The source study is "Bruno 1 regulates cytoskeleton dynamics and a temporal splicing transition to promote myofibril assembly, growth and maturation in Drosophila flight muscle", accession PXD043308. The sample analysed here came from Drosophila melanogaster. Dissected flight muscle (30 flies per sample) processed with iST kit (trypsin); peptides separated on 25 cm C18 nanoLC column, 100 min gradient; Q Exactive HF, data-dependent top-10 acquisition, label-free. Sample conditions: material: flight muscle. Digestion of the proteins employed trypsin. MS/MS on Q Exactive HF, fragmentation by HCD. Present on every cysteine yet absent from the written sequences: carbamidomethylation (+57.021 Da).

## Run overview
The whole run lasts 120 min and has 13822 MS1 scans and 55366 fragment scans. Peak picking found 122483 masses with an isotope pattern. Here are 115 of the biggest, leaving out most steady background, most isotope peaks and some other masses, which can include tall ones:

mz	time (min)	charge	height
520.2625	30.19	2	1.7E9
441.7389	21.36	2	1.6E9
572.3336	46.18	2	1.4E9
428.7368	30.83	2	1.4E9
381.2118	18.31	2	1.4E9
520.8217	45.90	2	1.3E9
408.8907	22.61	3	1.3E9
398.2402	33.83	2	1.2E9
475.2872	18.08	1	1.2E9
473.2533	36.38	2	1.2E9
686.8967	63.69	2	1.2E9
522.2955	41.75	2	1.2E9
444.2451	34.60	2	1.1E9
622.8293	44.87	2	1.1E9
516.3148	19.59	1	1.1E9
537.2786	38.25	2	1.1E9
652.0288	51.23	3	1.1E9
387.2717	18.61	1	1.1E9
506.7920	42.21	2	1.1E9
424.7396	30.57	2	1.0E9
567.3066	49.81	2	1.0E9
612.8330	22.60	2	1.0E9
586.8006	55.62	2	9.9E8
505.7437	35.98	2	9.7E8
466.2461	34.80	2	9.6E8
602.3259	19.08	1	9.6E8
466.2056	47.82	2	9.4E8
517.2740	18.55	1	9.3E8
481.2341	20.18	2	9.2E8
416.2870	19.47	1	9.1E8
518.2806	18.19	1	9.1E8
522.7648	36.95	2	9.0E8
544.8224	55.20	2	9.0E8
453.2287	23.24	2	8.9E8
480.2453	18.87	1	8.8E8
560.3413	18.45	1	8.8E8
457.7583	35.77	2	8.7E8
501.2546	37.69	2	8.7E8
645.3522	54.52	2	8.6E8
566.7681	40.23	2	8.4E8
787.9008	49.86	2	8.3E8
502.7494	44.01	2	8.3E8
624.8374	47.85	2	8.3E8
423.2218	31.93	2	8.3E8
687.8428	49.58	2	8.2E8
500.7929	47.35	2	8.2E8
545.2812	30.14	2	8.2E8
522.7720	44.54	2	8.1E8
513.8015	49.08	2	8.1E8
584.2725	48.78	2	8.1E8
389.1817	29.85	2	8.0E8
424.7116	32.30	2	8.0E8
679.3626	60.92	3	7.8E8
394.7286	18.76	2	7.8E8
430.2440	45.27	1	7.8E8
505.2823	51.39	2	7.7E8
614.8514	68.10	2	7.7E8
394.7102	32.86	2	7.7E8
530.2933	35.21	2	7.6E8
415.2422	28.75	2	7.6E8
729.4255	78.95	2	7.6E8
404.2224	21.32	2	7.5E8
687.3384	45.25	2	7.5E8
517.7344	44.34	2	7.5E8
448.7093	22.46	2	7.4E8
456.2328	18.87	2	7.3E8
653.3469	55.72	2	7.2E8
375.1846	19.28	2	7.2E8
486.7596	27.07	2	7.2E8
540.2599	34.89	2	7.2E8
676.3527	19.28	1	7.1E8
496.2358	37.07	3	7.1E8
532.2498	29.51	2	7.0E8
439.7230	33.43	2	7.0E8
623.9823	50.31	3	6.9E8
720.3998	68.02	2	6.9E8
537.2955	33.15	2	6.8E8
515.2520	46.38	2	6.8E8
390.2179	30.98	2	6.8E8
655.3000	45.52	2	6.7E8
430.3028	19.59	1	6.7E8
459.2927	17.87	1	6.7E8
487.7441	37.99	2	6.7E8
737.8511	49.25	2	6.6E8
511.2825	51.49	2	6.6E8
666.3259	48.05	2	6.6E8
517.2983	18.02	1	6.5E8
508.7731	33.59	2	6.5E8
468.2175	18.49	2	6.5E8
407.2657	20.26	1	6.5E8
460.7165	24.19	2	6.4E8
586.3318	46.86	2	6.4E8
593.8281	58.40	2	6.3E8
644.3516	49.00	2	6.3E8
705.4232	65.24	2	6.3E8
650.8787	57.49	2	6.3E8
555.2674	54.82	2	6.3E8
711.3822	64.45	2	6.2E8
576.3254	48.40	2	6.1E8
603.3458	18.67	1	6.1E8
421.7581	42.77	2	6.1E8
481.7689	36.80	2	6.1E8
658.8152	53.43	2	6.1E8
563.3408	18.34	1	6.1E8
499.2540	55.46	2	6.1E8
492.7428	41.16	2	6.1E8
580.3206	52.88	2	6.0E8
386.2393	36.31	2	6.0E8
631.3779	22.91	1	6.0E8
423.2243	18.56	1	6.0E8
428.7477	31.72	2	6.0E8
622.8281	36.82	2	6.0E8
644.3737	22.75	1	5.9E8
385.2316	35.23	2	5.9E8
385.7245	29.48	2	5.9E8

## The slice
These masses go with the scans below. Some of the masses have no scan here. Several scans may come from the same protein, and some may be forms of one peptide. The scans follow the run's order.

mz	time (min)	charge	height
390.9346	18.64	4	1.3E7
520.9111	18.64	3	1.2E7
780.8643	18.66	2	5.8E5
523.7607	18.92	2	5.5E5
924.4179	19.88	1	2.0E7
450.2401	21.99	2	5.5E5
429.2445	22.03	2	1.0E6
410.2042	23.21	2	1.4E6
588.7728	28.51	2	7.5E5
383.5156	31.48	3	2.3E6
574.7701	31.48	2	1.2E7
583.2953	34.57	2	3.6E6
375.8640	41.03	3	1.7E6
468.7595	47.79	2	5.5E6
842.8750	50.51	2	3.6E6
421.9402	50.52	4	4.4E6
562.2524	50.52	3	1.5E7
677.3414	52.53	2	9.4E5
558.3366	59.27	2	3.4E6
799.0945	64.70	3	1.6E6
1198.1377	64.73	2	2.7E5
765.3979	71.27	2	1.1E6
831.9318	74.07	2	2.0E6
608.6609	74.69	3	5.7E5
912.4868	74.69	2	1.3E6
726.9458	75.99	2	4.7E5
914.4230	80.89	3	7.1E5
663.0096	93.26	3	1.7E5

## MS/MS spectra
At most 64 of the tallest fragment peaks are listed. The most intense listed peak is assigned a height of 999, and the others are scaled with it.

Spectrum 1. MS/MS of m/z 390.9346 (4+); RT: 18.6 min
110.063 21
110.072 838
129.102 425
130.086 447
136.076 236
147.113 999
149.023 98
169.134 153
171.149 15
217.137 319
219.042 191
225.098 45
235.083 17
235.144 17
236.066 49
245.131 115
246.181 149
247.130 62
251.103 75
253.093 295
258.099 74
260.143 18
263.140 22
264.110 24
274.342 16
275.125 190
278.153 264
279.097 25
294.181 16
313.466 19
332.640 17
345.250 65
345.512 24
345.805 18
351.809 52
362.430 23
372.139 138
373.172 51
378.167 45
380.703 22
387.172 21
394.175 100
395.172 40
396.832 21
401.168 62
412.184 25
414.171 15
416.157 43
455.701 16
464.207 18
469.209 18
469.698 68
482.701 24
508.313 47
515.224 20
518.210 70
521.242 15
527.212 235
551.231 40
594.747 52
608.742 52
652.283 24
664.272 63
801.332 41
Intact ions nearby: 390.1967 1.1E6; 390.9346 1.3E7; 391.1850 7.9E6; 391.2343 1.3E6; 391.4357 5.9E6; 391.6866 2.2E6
Fragment matches: 147.113 (y1 +K) | 246.181 (y2 +V) | 345.250 (y3 +V) | 508.313 (y4 +Y) | 380.703 (y6(2+) +HD) | 345.512 (y8(3+) +HH) | 253.093 (b2 +DH) | 527.212 (b4 +HH) | 264.110 (b4(2+)) | 664.272 (b5 +H) | 332.640 (b5(2+)) | 801.332 (b6 +H) | 401.168 (b6(2+)) | 469.698 (b7(2+) +H) | 313.466 (b7(3+)) | 351.809 (b8(3+) +D) | 608.742 (b9(2+) +Y) | 129.102 (y1-H2O) | 130.086 (y1-NH3) | 235.083 (b2-H2O) | 372.139 (b3-H2O) | 518.210 (b8-H2O(2+)) | 225.098 (a2) | 235.144 (int YV-CO) | 247.130 (int HH-CO) | 251.103 (int DY-CO) | 263.140 (int YV) | 275.125 (int HH) | 279.097 (int DY) | 378.167 (int DYV) | 412.184 (int HHH) | 416.157 (int HDY) | 515.224 (int HDYV) | 110.072 (immonium H) | 136.076 (immonium Y)
Top candidate: DHHHHHHDYVVK
Match probability: 0.99
Protein: General odorant-binding protein 99b (Obp99b, Q9VAI6)

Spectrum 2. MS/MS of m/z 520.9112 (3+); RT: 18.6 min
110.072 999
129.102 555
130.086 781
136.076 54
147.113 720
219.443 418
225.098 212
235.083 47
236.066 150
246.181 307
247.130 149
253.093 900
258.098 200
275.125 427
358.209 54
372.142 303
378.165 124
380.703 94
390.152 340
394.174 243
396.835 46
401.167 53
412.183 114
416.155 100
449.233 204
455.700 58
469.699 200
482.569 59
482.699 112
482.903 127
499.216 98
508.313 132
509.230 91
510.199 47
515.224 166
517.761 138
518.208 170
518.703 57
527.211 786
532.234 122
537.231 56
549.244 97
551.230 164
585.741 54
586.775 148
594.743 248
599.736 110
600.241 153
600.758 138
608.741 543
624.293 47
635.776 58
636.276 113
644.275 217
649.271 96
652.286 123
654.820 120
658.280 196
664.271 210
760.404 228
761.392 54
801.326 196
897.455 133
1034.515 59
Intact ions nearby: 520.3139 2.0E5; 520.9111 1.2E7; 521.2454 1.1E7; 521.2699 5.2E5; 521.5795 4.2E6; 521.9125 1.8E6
The same neutral mass as scan 1, in a different charge state and at about the same time. The peaks in common include scan 1's b6, b6(2+), b7(2+), b9(2+), y1, y2, y4 and y6(2+).
Fragment matches: 147.113 (y1 +K) | 246.181 (y2 +V) | 508.313 (y4 +YV) | 760.404 (y6 +HD) | 380.703 (y6(2+)) | 897.455 (y7 +H) | 449.233 (y7(2+)) | 1034.515 (y8 +H) | 517.761 (y8(2+)) | 654.820 (y10(2+) +HH) | 482.569 (y11(3+) +H) | 253.093 (b2 +DH) | 390.152 (b3 +H) | 527.211 (b4 +H) | 664.271 (b5 +H) | 801.326 (b6 +H) | 401.167 (b6(2+)) | 469.699 (b7(2+) +H) | 608.741 (b9(2+) +DY) | 658.280 (b10(2+) +V) | 129.102 (y1-H2O) | 130.086 (y1-NH3) | 235.083 (b2-H2O) | 372.142 (b3-H2O) | 518.208 (b8-H2O(2+)) | 599.736 (b9-H2O(2+)) | 649.271 (b10-H2O(2+)) | 225.098 (a2) | 499.216 (a4) | 636.276 (a5) | 247.130 (int HH-CO) | 275.125 (int HH) | 378.165 (int DYV) | 412.183 (int HHH) | 416.155 (int HDY) | 515.224 (int HDYV) | 549.244 (int HHHH) | 110.072 (immonium H) | 136.076 (immonium Y) | 600.241 (b9-H2O(2+) iso1)
Top candidate: DHHHHHHDYVVK
Match probability: 0.99
Protein: General odorant-binding protein 99b (Obp99b, Q9VAI6)

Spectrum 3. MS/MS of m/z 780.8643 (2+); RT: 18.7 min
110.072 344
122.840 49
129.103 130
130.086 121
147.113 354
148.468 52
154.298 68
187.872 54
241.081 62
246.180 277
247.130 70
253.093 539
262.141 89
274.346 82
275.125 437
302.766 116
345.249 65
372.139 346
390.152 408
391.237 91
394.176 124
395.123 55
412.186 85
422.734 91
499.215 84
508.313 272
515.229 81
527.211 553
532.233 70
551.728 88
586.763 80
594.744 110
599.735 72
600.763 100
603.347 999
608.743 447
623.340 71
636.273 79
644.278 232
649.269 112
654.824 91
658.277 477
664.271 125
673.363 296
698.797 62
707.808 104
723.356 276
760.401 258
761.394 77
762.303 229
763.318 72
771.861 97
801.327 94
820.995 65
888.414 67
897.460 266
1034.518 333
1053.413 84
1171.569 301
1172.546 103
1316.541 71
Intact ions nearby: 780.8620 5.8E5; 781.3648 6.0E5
Same neutral mass as scan 2, in a different charge state and at about the same time. The peaks in common include that scan's b10(2+), y1, y2, y4, y6, y7, y8 and y10(2+).
Fragment matches: 147.113 (y1 +K) | 246.180 (y2 +V) | 345.249 (y3 +V) | 508.313 (y4 +Y) | 623.340 (y5 +D) | 760.401 (y6 +H) | 897.460 (y7 +H) | 1034.518 (y8 +H) | 1171.569 (y9 +H) | 654.824 (y10(2+) +H) | 723.356 (y11(2+) +H) | 253.093 (b2 +DH) | 390.152 (b3 +H) | 527.211 (b4 +H) | 664.271 (b5 +H) | 801.327 (b6 +H) | 1053.413 (b8 +HD) | 608.743 (b9(2+) +Y) | 658.277 (b10(2+) +V) | 707.808 (b11(2+) +V) | 129.103 (y1-H2O) | 130.086 (y1-NH3) | 372.139 (b3-H2O) | 599.735 (b9-H2O(2+)) | 649.269 (b10-H2O(2+)) | 499.215 (a4) | 636.273 (a5) | 771.861 (p-H2O(2+)) | 247.130 (int HH-CO) | 275.125 (int HH) | 412.186 (int HHH) | 515.229 (int HDYV) | 110.072 (immonium H)
Top candidate: DHHHHHHDYVVK
Match probability: 0.99
Protein: General odorant-binding protein 99b (Obp99b, Q9VAI6)

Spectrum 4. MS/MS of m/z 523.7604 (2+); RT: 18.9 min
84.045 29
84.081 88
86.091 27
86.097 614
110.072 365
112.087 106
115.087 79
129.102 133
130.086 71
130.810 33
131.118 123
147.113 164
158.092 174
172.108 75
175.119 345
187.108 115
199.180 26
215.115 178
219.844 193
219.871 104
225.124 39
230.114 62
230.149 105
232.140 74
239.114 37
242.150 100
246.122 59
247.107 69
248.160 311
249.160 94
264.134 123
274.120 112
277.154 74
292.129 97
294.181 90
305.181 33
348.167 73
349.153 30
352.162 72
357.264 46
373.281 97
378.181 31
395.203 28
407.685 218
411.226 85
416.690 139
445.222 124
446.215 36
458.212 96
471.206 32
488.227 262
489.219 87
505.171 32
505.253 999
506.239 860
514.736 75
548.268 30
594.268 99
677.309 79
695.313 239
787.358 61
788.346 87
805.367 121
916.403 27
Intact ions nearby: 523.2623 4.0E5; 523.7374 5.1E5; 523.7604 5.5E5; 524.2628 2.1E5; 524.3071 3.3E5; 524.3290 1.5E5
Fragment matches: 147.113 (y1 +K) | 305.181 (y3 +SA) | 548.268 (y5 +NE) | 677.309 (y6 +E) | 805.367 (y7 +Q) | 242.150 (b2 +IQ) | 129.102 (y1-H2O) | 130.086 (y1-NH3) | 787.358 (y7-H2O) | 788.346 (y7-NH3) | 916.403 (y8-NH3) | 458.212 (y8-H2O(2+)) | 225.124 (b2-NH3) | 84.045 (immonium E-H2O) | 84.081 (immonium K-NH3) | 86.097 (immonium L/I)
Top candidate: IQQENESAK
Match probability: 0.99
Protein: Kinesin heavy chain (Khc, P17210)

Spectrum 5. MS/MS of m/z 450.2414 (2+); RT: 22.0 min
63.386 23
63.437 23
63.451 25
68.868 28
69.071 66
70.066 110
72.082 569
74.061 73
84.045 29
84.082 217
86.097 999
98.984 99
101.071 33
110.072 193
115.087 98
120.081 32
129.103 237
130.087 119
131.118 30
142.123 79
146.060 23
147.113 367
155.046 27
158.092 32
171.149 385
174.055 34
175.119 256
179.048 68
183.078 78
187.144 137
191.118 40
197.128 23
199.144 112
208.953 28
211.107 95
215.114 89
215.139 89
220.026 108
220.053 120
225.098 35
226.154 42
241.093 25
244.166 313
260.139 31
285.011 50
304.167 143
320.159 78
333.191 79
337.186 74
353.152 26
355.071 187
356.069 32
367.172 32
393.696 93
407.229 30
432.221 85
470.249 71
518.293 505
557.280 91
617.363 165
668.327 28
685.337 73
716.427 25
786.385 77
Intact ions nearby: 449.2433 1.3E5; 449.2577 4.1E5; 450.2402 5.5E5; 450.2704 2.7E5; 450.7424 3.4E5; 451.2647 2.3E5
Fragment matches: 147.113 (y1 +K) | 333.191 (y2 +W) | 470.249 (y3 +H) | 557.280 (y4 +S) | 685.337 (y5 +Q) | 786.385 (y6 +T) | 393.696 (y6(2+)) | 215.139 (b2 +IT) | 129.103 (y1-H2O) | 130.087 (y1-NH3) | 197.128 (b2-H2O) | 187.144 (a2) | 74.061 (immonium T) | 84.045 (immonium Q-NH3) | 84.082 (immonium K-NH3) | 86.097 (immonium L/I) | 101.071 (immonium Q) | 110.072 (immonium H)
Top candidate: ITQSHWK
Match probability: 0.99
Protein: NIF3-like protein 1 (anon-35F/36A, Q9NK57)

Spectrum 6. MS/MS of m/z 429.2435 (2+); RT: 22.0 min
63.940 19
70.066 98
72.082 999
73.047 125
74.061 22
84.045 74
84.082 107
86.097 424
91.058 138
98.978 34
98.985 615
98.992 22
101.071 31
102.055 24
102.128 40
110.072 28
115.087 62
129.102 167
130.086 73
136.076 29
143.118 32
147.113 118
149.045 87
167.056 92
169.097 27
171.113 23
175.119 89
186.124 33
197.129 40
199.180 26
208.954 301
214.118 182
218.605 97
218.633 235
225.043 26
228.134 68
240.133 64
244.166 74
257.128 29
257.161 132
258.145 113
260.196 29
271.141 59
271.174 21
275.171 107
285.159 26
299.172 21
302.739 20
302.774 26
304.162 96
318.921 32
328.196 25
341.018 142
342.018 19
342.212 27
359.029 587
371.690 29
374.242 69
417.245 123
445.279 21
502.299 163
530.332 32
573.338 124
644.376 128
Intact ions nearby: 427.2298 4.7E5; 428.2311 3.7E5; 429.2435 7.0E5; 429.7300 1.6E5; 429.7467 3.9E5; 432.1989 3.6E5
Fragment matches: 147.113 (y1 +K) | 275.171 (y2 +Q) | 374.242 (y3 +V) | 445.279 (y4 +A) | 502.299 (y5 +G) | 573.338 (y6 +A) | 644.376 (y7 +A) | 214.118 (b3 +GGV) | 285.159 (b4 +A) | 129.102 (y1-H2O) | 130.086 (y1-NH3) | 257.161 (y2-H2O) | 258.145 (y2-NH3) | 186.124 (a3) | 228.134 (int GVA) | 271.141 (int AAGA) | 299.172 (int AVQ) | 72.082 (immonium V) | 84.045 (immonium Q-NH3) | 84.082 (immonium K-NH3) | 101.071 (immonium Q)
Top candidate: GGVAAGAVQK
Match probability: 0.90
Protein: LD24793p (Ref1, Q9V3E7)

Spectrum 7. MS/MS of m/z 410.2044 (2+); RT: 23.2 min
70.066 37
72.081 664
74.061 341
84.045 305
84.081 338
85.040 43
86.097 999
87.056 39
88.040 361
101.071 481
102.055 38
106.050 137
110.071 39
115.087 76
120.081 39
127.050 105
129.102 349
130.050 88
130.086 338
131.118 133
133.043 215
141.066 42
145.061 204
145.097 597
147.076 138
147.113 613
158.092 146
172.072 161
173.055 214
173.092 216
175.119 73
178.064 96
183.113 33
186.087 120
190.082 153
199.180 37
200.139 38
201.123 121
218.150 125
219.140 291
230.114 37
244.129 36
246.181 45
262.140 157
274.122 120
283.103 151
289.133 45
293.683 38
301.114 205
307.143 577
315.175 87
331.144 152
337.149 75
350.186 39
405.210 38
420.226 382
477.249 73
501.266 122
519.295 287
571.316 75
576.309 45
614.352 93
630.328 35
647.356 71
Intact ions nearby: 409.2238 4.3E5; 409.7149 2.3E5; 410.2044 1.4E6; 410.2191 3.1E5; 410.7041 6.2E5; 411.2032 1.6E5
Fragment matches: 147.113 (y1 +K) | 307.143 (y2 +C) | 420.226 (y3 +L) | 519.295 (y4 +V) | 647.356 (y5 +Q) | 173.055 (b2 +DG) | 301.114 (b3 +Q) | 129.102 (y1-H2O) | 130.086 (y1-NH3) | 289.133 (y2-H2O) | 630.328 (y5-NH3) | 283.103 (b3-H2O) | 88.040 (a1) | 145.061 (a2) | 158.092 (int GQ-CO) | 186.087 (int GQ) | 274.122 (int LC) | 72.081 (immonium V) | 84.045 (immonium Q-NH3) | 84.081 (immonium K-NH3) | 86.097 (immonium L/I) | 101.071 (immonium Q) | 133.043 (immonium C(cam))
Top candidate: DGQVLCK
Match probability: 0.99
Protein: Muscle-specific protein 20 (Mp20, P14318)

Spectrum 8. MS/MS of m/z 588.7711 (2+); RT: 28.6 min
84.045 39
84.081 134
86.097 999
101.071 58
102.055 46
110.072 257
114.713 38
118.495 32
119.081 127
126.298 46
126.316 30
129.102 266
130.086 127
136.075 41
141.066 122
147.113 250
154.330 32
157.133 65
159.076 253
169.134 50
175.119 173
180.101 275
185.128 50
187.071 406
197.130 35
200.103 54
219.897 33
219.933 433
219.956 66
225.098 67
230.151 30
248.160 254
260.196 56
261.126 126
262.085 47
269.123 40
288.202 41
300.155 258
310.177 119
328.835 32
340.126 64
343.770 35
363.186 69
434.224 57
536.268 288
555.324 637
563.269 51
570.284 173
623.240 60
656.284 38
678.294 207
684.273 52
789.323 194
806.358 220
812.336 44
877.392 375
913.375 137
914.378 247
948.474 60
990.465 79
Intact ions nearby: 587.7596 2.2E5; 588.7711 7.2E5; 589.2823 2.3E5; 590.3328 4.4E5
Fragment matches: nothing assigned
Top candidate: unidentified

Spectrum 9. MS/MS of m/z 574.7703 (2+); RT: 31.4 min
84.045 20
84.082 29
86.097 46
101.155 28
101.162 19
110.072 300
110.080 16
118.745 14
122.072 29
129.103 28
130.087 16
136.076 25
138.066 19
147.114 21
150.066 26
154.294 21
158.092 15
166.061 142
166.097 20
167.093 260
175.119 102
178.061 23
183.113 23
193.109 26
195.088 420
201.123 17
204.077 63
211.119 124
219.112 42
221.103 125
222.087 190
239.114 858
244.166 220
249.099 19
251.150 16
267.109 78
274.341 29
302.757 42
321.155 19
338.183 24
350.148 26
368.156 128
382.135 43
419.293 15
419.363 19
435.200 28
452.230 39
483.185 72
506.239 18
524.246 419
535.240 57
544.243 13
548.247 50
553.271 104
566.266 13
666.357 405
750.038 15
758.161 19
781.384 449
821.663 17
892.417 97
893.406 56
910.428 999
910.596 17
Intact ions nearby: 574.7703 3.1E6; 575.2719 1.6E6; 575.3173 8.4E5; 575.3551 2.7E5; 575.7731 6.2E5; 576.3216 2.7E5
Fragment matches: 175.119 (y1 +R) | 338.183 (y2 +Y) | 452.230 (y3 +N) | 553.271 (y4 +T) | 666.357 (y5 +L) | 781.384 (y6 +D) | 910.428 (y7 +E) | 524.246 (y8(2+) +H) | 239.114 (b2 +TH) | 368.156 (b3 +E) | 483.185 (b4 +D) | 158.092 (y1-NH3) | 321.155 (y2-NH3) | 435.200 (y3-NH3) | 892.417 (y7-H2O) | 893.406 (y7-NH3) | 221.103 (b2-H2O) | 350.148 (b3-H2O) | 211.119 (a2) | 249.099 (int HE-H2O) | 267.109 (int HE) | 382.135 (int HED) | 84.045 (immonium E-H2O) | 86.097 (immonium L/I) | 110.072 (immonium H) | 136.076 (immonium Y)
Top candidate: THEDLTNYR
Match probability: 0.99
Protein: General odorant-binding protein 99b (Obp99b, Q9VAI6)

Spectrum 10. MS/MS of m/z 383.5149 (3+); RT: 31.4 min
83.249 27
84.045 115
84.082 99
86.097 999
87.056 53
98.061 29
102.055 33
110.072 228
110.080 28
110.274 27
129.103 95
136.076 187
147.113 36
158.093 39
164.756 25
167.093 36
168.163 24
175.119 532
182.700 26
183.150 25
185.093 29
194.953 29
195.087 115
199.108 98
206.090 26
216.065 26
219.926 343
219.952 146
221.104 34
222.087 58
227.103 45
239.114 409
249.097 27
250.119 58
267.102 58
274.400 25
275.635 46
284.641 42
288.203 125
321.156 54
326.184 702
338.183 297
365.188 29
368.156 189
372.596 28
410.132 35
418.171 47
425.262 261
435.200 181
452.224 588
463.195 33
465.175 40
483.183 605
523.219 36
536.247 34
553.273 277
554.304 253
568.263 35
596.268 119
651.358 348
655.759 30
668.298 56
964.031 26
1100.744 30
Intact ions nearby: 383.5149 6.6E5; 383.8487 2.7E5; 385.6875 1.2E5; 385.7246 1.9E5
The same neutral mass as scan 9, in a different charge state and at about the same time. The peaks in common include scan 9's b2, b3, b4, y1, y2, y3 and y4.
Fragment matches: 175.119 (y1 +R) | 338.183 (y2 +Y) | 452.224 (y3 +N) | 553.273 (y4 +T) | 239.114 (b2 +TH) | 368.156 (b3 +E) | 483.183 (b4 +D) | 596.268 (b5 +L) | 158.093 (y1-NH3) | 321.156 (y2-NH3) | 435.200 (y3-NH3) | 536.247 (y4-NH3) | 221.104 (b2-H2O) | 465.175 (b4-H2O) | 84.045 (immonium E-H2O) | 86.097 (immonium L/I) | 87.056 (immonium N) | 102.055 (immonium E) | 110.072 (immonium H) | 136.076 (immonium Y)
Top candidate: THEDLTNYR
Match probability: 0.99
Protein: General odorant-binding protein 99b (Obp99b, Q9VAI6)

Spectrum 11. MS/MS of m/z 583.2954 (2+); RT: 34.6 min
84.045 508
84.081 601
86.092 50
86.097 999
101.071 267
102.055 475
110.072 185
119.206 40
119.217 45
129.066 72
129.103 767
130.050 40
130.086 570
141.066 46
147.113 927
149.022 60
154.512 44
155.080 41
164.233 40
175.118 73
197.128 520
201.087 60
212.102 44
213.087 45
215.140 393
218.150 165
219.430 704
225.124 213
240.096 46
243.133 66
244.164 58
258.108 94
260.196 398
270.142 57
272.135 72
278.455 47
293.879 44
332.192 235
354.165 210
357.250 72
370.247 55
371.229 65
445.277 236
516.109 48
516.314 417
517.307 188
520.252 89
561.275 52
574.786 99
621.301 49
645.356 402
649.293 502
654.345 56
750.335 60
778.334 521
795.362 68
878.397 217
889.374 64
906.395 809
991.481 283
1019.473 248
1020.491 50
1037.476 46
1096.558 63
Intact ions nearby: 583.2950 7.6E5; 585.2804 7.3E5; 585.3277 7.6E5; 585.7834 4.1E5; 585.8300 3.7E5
Fragment matches: 147.113 (y1 +K) | 260.196 (y2 +L) | 272.135 (b2 +RD) | 520.252 (b4 +FT) | 649.293 (b5 +E) | 778.334 (b6 +E) | 906.395 (b7 +Q) | 1019.473 (b8 +L) | 129.103 (y1-H2O) | 130.086 (y1-NH3) | 370.247 (y3-H2O) | 371.229 (y3-NH3) | 991.481 (y8-H2O) | 889.374 (b7-NH3) | 621.301 (a5) | 878.397 (a7) | 574.786 (p-NH3(2+)) | 240.096 (int EQ-H2O) | 258.108 (int EQ) | 84.045 (immonium E-H2O) | 84.081 (immonium K-NH3) | 86.097 (immonium L/I) | 101.071 (immonium Q) | 102.055 (immonium E)
Top candidate: RDFTEEQLK
Match probability: 0.99
Protein: Muscle-specific protein 20 (Mp20, P14318)

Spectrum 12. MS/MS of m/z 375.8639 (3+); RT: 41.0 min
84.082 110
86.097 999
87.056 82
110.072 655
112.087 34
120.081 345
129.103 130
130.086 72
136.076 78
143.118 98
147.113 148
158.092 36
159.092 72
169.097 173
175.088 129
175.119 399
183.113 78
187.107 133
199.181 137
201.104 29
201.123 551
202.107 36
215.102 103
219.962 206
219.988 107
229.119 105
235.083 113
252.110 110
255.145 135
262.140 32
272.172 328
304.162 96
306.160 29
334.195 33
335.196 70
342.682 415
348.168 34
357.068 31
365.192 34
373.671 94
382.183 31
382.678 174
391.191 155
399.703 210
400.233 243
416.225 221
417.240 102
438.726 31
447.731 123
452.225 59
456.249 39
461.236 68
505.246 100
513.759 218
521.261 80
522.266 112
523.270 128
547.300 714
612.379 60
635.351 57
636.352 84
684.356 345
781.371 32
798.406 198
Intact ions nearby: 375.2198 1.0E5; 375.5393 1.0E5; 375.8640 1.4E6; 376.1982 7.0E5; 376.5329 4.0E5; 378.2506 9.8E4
Fragment matches: 175.119 (y1 +R) | 272.172 (y2 +P) | 400.233 (y3 +Q) | 547.300 (y4 +F) | 684.356 (y5 +H) | 342.682 (y5(2+)) | 798.406 (y6 +N) | 399.703 (y6(2+)) | 456.249 (y7(2+) +L) | 513.759 (y8(2+) +D) | 215.102 (b2 +VD) | 158.092 (y1-NH3) | 255.145 (y2-NH3) | 781.371 (y6-NH3) | 391.191 (y6-NH3(2+)) | 447.731 (y7-NH3(2+)) | 505.246 (y8-NH3(2+)) | 187.107 (a2) | 201.123 (int DL-CO) | 229.119 (int DL) | 252.110 (int NH) | 365.192 (int LNH) | 86.097 (immonium L/I) | 87.056 (immonium N) | 110.072 (immonium H) | 112.087 (immonium R-NH3) | 120.081 (immonium F)
Top candidate: VDLNHFQPR
Match probability: 0.99
Protein: ER membrane protein complex subunit 1 (EMC1, Q9VHY6)

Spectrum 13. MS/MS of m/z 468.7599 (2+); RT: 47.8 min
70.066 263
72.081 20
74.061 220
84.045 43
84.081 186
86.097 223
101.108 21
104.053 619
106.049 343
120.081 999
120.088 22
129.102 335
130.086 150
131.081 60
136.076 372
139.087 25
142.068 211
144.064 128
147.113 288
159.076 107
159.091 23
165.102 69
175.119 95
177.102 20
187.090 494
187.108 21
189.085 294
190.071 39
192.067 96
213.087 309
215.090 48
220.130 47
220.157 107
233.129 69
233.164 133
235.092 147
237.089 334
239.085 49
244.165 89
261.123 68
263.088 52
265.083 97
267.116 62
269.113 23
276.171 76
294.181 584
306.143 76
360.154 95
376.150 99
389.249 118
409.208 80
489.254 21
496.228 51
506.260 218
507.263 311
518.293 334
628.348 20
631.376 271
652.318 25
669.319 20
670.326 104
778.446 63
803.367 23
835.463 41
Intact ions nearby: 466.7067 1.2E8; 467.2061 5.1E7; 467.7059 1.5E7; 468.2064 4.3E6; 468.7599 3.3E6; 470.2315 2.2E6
Fragment matches: 175.119 (y1 +R) | 389.249 (y3 +TL) | 518.293 (y4 +E) | 631.376 (y5 +I) | 778.446 (y6 +F) | 835.463 (y7 +G) | 159.076 (b2 +TG) | 306.143 (b3 +F) | 74.061 (a1) | 131.081 (a2) | 84.045 (immonium E-H2O) | 86.097 (immonium L/I) | 120.081 (immonium F)
Top candidate: TGFIETLR
Match probability: 0.99
Protein: GEO07854p1 (TpnC25D, Q9VMT2)

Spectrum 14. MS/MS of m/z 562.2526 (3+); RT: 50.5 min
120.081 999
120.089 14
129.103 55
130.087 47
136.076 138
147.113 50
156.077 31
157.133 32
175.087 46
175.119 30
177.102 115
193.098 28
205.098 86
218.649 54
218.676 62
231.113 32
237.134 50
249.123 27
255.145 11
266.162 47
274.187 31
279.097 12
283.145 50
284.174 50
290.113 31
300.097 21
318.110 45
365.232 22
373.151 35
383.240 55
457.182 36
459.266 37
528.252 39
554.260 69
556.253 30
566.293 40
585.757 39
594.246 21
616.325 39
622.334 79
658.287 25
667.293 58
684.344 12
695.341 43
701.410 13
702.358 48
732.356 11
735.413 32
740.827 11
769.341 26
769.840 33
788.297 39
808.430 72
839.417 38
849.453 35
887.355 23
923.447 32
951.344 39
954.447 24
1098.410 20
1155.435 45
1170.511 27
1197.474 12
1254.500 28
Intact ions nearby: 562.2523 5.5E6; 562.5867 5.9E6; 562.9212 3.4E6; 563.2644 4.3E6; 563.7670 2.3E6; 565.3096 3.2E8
Fragment matches: 147.113 (y1 +K) | 284.174 (y2 +H) | 383.240 (y3 +V) | 702.358 (y6 +GFD) | 839.417 (y7 +H) | 954.447 (y8 +D) | 528.252 (y9(2+) +T) | 1170.511 (y10 +D) | 585.757 (y10(2+)) | 667.293 (y11(2+) +Y) | 740.827 (y12(2+) +F) | 769.341 (y13(2+) +G) | 205.098 (b2 +FG) | 594.246 (b10(2+)) | 129.103 (y1-H2O) | 130.087 (y1-NH3) | 266.162 (y2-H2O) | 365.232 (y3-H2O) | 684.344 (y6-H2O) | 658.287 (y11-H2O(2+)) | 177.102 (a2) | 556.253 (p-H2O(3+)) | 237.134 (int VH) | 279.097 (int YD) | 457.182 (int DHGF) | 120.081 (immonium F) | 136.076 (immonium Y) | 769.840 (y13(2+) iso1)
Top candidate: FGFYDTDHGFDVHK
Match probability: 0.99
Protein: a variant or close relative of General odorant-binding protein 99b (Obp99b, Q9VAI6)

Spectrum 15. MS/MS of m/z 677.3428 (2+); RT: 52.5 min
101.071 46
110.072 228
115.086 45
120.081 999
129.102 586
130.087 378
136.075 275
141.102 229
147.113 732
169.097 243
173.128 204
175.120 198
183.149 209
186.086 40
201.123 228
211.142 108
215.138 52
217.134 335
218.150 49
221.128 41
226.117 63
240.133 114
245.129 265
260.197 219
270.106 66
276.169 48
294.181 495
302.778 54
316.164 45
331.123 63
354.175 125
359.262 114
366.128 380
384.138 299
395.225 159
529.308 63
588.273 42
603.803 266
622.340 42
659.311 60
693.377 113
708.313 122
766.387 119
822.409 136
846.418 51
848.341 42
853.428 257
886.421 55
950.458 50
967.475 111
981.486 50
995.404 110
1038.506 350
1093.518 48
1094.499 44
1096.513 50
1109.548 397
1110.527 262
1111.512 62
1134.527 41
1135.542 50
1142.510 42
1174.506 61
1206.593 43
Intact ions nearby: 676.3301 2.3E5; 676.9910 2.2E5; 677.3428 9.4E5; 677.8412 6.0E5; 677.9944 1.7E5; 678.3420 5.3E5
Fragment matches: 147.113 (y1 +K) | 260.197 (y2 +L) | 359.262 (y3 +V) | 766.387 (y6 +YED) | 853.428 (y7 +S) | 981.486 (y8 +Q) | 1038.506 (y9 +G) | 1109.548 (y10 +A) | 1206.593 (y11 +P) | 603.803 (y11(2+)) | 245.129 (b2 +FP) | 316.164 (b3 +A) | 588.273 (b6 +GQS) | 995.404 (b9 +YED) | 1094.499 (b10 +V) | 129.102 (y1-H2O) | 130.087 (y1-NH3) | 217.134 (a2) | 141.102 (int PA-CO) | 169.097 (int PA) | 186.086 (int GQ) | 226.117 (int PAG) | 354.175 (int PAGQ) | 101.071 (immonium Q) | 120.081 (immonium F) | 136.075 (immonium Y)
Top candidate: FPAGQSYEDVLK
Match probability: 0.90
Protein: Muscle-specific protein 20 (Mp20, P14318)

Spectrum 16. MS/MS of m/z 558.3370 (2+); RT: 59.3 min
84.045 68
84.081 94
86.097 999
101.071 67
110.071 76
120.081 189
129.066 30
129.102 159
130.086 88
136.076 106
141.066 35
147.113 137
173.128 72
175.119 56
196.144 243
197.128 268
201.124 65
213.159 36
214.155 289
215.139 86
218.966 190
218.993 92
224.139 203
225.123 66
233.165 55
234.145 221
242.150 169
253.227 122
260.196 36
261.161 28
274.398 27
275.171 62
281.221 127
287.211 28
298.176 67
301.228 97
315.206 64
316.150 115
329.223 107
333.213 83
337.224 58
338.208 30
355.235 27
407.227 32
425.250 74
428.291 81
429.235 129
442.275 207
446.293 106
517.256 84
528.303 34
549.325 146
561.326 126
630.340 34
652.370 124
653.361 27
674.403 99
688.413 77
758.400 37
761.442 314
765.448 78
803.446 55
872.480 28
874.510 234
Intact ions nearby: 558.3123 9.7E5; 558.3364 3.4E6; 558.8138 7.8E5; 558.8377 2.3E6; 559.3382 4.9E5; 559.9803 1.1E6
Fragment matches: 147.113 (y1 +K) | 234.145 (y2 +S) | 333.213 (y3 +V) | 446.293 (y4 +L) | 561.326 (y5 +D) | 674.403 (y6 +L) | 761.442 (y7 +S) | 242.150 (b2 +QL) | 355.235 (b3 +I) | 129.102 (y1-H2O) | 130.086 (y1-NH3) | 315.206 (y3-H2O) | 428.291 (y4-H2O) | 224.139 (b2-H2O) | 225.123 (b2-NH3) | 337.224 (b3-H2O) | 338.208 (b3-NH3) | 652.370 (b6-H2O) | 765.448 (b7-H2O) | 101.071 (a1) | 214.155 (a2) | 549.325 (p-H2O(2+)) | 173.128 (int IS-CO) | 201.124 (int IS) | 213.159 (int LV) | 316.150 (int SLD) | 429.235 (int ISLD) | 84.045 (immonium Q-NH3) | 84.081 (immonium K-NH3) | 86.097 (immonium L/I)
Top candidate: QLISLDLVSK
Match probability: 0.99
Protein: ER membrane protein complex subunit 1 (EMC1, Q9VHY6)

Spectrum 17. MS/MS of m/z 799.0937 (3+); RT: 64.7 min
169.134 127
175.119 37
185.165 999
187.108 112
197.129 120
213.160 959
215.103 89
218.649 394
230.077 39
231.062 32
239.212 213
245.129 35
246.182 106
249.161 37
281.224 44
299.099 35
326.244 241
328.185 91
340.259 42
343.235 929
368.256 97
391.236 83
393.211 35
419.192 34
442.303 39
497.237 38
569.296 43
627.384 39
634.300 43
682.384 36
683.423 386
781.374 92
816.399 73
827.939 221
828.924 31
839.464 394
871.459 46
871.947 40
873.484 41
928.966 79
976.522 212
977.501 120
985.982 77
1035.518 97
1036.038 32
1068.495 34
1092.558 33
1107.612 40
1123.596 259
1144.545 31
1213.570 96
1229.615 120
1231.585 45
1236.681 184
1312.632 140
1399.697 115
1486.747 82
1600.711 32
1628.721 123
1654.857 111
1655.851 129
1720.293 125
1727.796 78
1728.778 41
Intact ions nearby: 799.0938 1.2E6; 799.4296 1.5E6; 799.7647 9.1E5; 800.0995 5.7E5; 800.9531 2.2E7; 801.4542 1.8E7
Fragment matches: 246.182 (y2 +VK) | 343.235 (y3 +P) | 442.303 (y4 +V) | 627.384 (y6 +NA) | 839.464 (y8 +PD) | 976.522 (y9 +H) | 1123.596 (y10 +F) | 1236.681 (y11 +I) | 1654.857 (y15) | 827.939 (y15(2+)) | 871.459 (y16(2+) +S) | 985.982 (y18(2+) +DN) | 1035.518 (y19(2+) +V) | 213.160 (b2 +IV) | 326.244 (b3 +I) | 977.501 (b18(2+)) | 185.165 (a2) | 169.134 (int VP-CO) | 187.108 (int VD-CO) | 197.129 (int VP) | 215.103 (int VD) | 230.077 (int DN) | 328.185 (int IVD) | 419.192 (int PASY) | 497.237 (int PDNAV) | 1655.851 (y15 iso1)
Top candidate: IVIVDNSPASYIFHPDNAVPVK
Match probability: 0.99
Protein: Phosphatase Herzog (hzg, M9PFN0)

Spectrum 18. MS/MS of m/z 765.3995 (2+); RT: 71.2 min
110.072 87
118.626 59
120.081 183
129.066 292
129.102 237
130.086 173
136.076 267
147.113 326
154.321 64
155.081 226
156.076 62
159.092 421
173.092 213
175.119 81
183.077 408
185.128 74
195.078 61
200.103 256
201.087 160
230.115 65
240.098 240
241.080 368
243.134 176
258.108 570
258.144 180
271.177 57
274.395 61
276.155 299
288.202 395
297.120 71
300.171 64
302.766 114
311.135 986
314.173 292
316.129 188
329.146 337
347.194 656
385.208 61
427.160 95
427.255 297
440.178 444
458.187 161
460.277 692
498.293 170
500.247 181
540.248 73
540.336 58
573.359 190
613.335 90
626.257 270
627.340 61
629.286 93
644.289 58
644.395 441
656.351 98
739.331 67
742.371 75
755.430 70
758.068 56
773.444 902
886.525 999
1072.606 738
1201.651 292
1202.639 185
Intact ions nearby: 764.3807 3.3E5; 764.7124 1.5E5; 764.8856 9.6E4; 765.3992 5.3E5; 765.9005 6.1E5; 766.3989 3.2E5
Fragment matches: 147.113 (y1 +K) | 276.155 (y2 +E) | 347.194 (y3 +A) | 460.277 (y4 +I) | 573.359 (y5 +I) | 644.395 (y6 +A) | 773.444 (y7 +E) | 886.525 (y8 +I) | 1072.606 (y9 +W) | 1201.651 (y10 +E) | 201.087 (b2 +EA) | 329.146 (b3 +Q) | 458.187 (b4 +E) | 129.102 (y1-H2O) | 130.086 (y1-NH3) | 258.144 (y2-H2O) | 755.430 (y7-H2O) | 656.351 (y11-H2O(2+)) | 183.077 (b2-H2O) | 311.135 (b3-H2O) | 440.178 (b4-H2O) | 626.257 (b5-H2O) | 739.331 (b6-H2O) | 173.092 (a2) | 185.128 (int AI) | 200.103 (int AQ) | 230.115 (int QE-CO) | 240.098 (int QE-H2O) | 243.134 (int IE) | 258.108 (int QE) | 300.171 (int WI) | 314.173 (int IEA) | 316.129 (int EW) | 427.255 (int IEAI) | 500.247 (int WIEA) | 159.092 (immonium W)
Top candidate: EAQEWIEAIIAEK
Match probability: 0.99
Protein: Muscle-specific protein 20 (Mp20, P14318)

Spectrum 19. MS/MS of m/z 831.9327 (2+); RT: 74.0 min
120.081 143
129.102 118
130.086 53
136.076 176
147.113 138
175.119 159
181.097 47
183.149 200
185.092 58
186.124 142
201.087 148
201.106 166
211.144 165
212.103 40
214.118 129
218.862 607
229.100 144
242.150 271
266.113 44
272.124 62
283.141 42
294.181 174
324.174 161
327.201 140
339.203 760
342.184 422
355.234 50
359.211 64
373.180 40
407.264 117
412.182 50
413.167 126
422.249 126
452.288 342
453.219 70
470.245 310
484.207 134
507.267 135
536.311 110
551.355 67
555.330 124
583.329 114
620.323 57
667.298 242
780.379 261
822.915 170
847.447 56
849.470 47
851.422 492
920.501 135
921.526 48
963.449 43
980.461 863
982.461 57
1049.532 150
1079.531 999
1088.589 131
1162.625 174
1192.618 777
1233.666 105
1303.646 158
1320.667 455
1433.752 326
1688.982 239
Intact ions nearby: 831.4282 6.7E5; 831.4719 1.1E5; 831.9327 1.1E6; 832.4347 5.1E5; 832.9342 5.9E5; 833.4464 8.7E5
Fragment matches: 147.113 (y1 +K) | 294.181 (y2 +F) | 407.264 (y3 +I) | 536.311 (y4 +E) | 849.470 (y7 +EAI) | 920.501 (y8 +A) | 1049.532 (y9 +E) | 1162.625 (y10 +L) | 1233.666 (y11 +A) | 1433.752 (y13 +AE) | 129.102 (y1-H2O) | 130.086 (y1-NH3) | 212.103 (b2-H2O) | 283.141 (b3-H2O) | 412.182 (b4-H2O) | 413.167 (b4-NH3) | 484.207 (b5-NH3) | 822.915 (p-H2O(2+)) | 120.081 (immonium F)
Top candidate: QTAEALEAEAIEIFK
Match probability: 0.99
Protein: Glucosidase 2 subunit beta (GCS2beta, Q9VJD1)
Likely interfering peptide: MPLQLVEALCGFQR, 2+, precursor 831.43. Ions: 175.119 (y1) | 229.100 (b2) | 342.184 (b3) | 470.245 (b4) | 507.267 (y4) | 583.329 (b5) | 667.298 (y5) | 780.379 (y6) | 851.422 (y7) | 980.461 (y8) | 1079.531 (y9) | 1192.618 (y10) | 1320.667 (y11)

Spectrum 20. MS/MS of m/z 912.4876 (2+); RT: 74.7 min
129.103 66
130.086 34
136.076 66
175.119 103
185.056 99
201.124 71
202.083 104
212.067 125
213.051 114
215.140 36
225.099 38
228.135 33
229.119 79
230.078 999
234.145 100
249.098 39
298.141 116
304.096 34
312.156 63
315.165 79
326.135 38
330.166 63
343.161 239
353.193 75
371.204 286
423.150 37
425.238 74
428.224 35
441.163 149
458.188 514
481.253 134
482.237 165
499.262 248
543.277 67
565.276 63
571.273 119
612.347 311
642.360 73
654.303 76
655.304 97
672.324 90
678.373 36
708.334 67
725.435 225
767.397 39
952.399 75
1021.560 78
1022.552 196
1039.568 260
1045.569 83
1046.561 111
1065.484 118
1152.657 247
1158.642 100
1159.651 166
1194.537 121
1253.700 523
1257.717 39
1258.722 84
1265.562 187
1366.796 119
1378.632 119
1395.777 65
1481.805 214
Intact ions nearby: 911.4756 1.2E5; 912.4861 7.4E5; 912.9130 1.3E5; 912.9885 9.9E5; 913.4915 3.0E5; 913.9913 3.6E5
Fragment matches: 234.145 (y2 +SK) | 371.204 (y3 +H) | 499.262 (y4 +Q) | 612.347 (y5 +I) | 725.435 (y6 +L) | 1039.568 (y8 +QW) | 1152.657 (y9 +L) | 1253.700 (y10 +T) | 1366.796 (y11 +I) | 1481.805 (y12 +D) | 230.078 (b2 +DN) | 343.161 (b3 +I) | 458.188 (b4 +D) | 571.273 (b5 +I) | 672.324 (b6 +T) | 129.103 (y1-H2O) | 130.086 (y1-NH3) | 353.193 (y3-H2O) | 481.253 (y4-H2O) | 482.237 (y4-NH3) | 1021.560 (y8-H2O) | 212.067 (b2-H2O) | 213.051 (b2-NH3) | 326.135 (b3-NH3) | 441.163 (b4-NH3) | 654.303 (b6-H2O) | 767.397 (b7-H2O) | 202.083 (a2) | 315.165 (a3) | 543.277 (a5) | 201.124 (int ID-CO) | 215.140 (int IT) | 225.099 (int HS) | 228.135 (int NI) | 229.119 (int ID) | 312.156 (int DIT-H2O) | 330.166 (int DIT)
Top candidate: DNIDITLQWLIQHSK
Match probability: 0.99
Protein: ADP-ribosylation factor-like protein 8 (Arl8, Q9VHV5)

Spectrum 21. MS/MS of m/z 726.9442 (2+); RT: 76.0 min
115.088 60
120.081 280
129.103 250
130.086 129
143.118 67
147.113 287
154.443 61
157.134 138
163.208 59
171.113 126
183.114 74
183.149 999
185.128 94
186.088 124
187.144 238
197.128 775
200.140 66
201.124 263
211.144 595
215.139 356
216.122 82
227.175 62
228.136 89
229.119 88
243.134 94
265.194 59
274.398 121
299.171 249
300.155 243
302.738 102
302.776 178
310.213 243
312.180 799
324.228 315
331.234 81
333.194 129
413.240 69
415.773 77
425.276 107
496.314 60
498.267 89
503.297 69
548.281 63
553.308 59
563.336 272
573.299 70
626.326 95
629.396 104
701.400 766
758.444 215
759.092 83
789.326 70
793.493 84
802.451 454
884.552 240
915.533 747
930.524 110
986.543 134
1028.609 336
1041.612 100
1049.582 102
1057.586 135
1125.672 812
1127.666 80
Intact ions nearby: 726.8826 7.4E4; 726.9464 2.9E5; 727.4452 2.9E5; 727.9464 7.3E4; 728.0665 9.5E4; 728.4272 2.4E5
Fragment matches: 147.113 (y1 +K) | 333.194 (y2 +W) | 503.297 (y4 +GL) | 701.400 (y6 +PT) | 802.451 (y7 +T) | 915.533 (y8 +L) | 1028.609 (y9 +I) | 1125.672 (y10 +P) | 563.336 (y10(2+)) | 215.139 (b2 +IT) | 425.276 (b4 +LP) | 129.103 (y1-H2O) | 130.086 (y1-NH3) | 197.128 (b2-H2O) | 310.213 (b3-H2O) | 187.144 (a2) | 143.118 (int GL-CO) | 171.113 (int GL) | 183.149 (int LP-CO) | 211.144 (int LP) | 227.175 (int IL) | 300.155 (int TPT) | 324.228 (int LPI) | 413.240 (int LTPT)
Top candidate: ITLPILTPTGLWK
Match probability: 0.99
Protein: Probable proline--tRNA ligase, mitochondrial (ProRS-m, Q9VZY9)

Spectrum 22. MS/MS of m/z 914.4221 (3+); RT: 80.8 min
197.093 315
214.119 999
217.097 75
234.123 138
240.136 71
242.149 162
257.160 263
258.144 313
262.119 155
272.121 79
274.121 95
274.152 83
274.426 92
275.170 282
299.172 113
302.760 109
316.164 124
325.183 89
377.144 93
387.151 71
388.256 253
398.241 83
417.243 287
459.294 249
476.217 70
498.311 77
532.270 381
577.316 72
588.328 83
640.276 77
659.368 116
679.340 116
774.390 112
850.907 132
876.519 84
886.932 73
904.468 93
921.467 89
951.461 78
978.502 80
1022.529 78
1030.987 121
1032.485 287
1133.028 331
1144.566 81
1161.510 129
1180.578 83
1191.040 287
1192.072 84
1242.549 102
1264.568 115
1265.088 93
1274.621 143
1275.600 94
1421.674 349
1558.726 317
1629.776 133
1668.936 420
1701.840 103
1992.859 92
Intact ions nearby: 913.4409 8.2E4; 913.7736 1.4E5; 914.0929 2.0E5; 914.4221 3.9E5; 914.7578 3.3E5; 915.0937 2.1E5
Fragment matches: 275.170 (y2 +QK) | 388.256 (y3 +I) | 459.294 (y4 +A) | 588.328 (y5 +E) | 659.368 (y6 +A) | 774.390 (y7 +D) | 1032.485 (y9 +EE) | 1161.510 (y10 +E) | 1274.621 (y11 +L) | 1421.674 (y12 +F) | 1558.726 (y13 +H) | 1629.776 (y14 +A) | 850.907 (y15(2+) +A) | 1030.987 (y18(2+) +CSI) | 1133.028 (y20(2+) +GF) | 214.119 (b2 +VN) | 476.217 (b4 +FD) | 257.160 (y2-H2O) | 258.144 (y2-NH3) | 197.093 (b2-NH3) | 234.123 (int NF-CO) | 242.149 (int IQ) | 262.119 (int NF) | 377.144 (int NFD) | 387.151 (int DAEA)
Top candidate: VNFDGFCSIAAHFLEEEDAEAIQK with an M+1 precursor
Match probability: 0.99
Protein: GEO07854p1 (TpnC25D, Q9VMT2)

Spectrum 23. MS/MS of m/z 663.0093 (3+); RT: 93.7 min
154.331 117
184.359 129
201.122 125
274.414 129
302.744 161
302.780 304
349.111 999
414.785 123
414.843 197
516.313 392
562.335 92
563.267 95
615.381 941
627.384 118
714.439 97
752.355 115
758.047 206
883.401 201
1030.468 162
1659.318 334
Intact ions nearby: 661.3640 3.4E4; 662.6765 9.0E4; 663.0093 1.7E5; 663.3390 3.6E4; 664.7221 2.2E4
Fragment matches: nothing assigned
Top candidate: no peptide assigned

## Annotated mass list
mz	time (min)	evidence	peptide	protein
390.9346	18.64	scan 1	DHHHHHHDYVVK	Obp99b
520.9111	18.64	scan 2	DHHHHHHDYVVK	Obp99b
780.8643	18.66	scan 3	DHHHHHHDYVVK	Obp99b
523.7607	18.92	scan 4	IQQENESAK	Khc
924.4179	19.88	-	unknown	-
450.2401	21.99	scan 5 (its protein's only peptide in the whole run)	ITQSHWK	anon-35F/36A (rests on one peptide)
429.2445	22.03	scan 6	GGVAAGAVQK	Ref1
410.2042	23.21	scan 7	DGQVLCK	Mp20
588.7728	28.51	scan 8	unknown	-
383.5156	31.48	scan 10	THEDLTNYR	Obp99b
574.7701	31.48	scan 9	THEDLTNYR	Obp99b
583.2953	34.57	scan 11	RDFTEEQLK	Mp20
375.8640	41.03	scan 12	VDLNHFQPR	EMC1
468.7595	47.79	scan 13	TGFIETLR	TpnC25D
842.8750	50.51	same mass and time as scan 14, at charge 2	FGFYDTDHGFDVHK	a variant or close relative of Obp99b
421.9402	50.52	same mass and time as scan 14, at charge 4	FGFYDTDHGFDVHK	a variant or close relative of Obp99b
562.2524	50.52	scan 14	FGFYDTDHGFDVHK	a variant or close relative of Obp99b
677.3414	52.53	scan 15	FPAGQSYEDVLK	Mp20
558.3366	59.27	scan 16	QLISLDLVSK	EMC1
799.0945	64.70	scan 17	IVIVDNSPASYIFHPDNAVPVK	hzg
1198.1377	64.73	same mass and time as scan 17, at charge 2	IVIVDNSPASYIFHPDNAVPVK	hzg
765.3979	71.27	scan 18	EAQEWIEAIIAEK	Mp20
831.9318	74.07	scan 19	QTAEALEAEAIEIFK	GCS2beta
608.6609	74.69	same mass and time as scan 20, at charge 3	DNIDITLQWLIQHSK	Arl8
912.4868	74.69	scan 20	DNIDITLQWLIQHSK	Arl8
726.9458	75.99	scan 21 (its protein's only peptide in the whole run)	ITLPILTPTGLWK	ProRS-m (rests on one peptide)
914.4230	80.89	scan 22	VNFDGFCSIAAHFLEEEDAEAIQK with an M+1 precursor	TpnC25D
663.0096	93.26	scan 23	unknown	-

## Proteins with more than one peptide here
- Scans 1, 2, 3, 9, 10 and 14: 3 peptides of General odorant-binding protein 99b (Obp99b, Q9VAI6) or of its close relatives.
- Scans 7, 11, 15 and 18: 4 peptides of Muscle-specific protein 20 (Mp20, P14318). These scans cover residues 22-53 and 143-151 of its 184 residues.
- Scans 12 and 16: 2 peptides of ER membrane protein complex subunit 1 (EMC1, Q9VHY6). These scans cover residues 45-53 and 216-225 of its 915 residues.
- Scans 13 and 22: 2 peptides of GEO07854p1 (TpnC25D, Q9VMT2). These scans cover residues 22-29 and 61-84 of its 149 residues.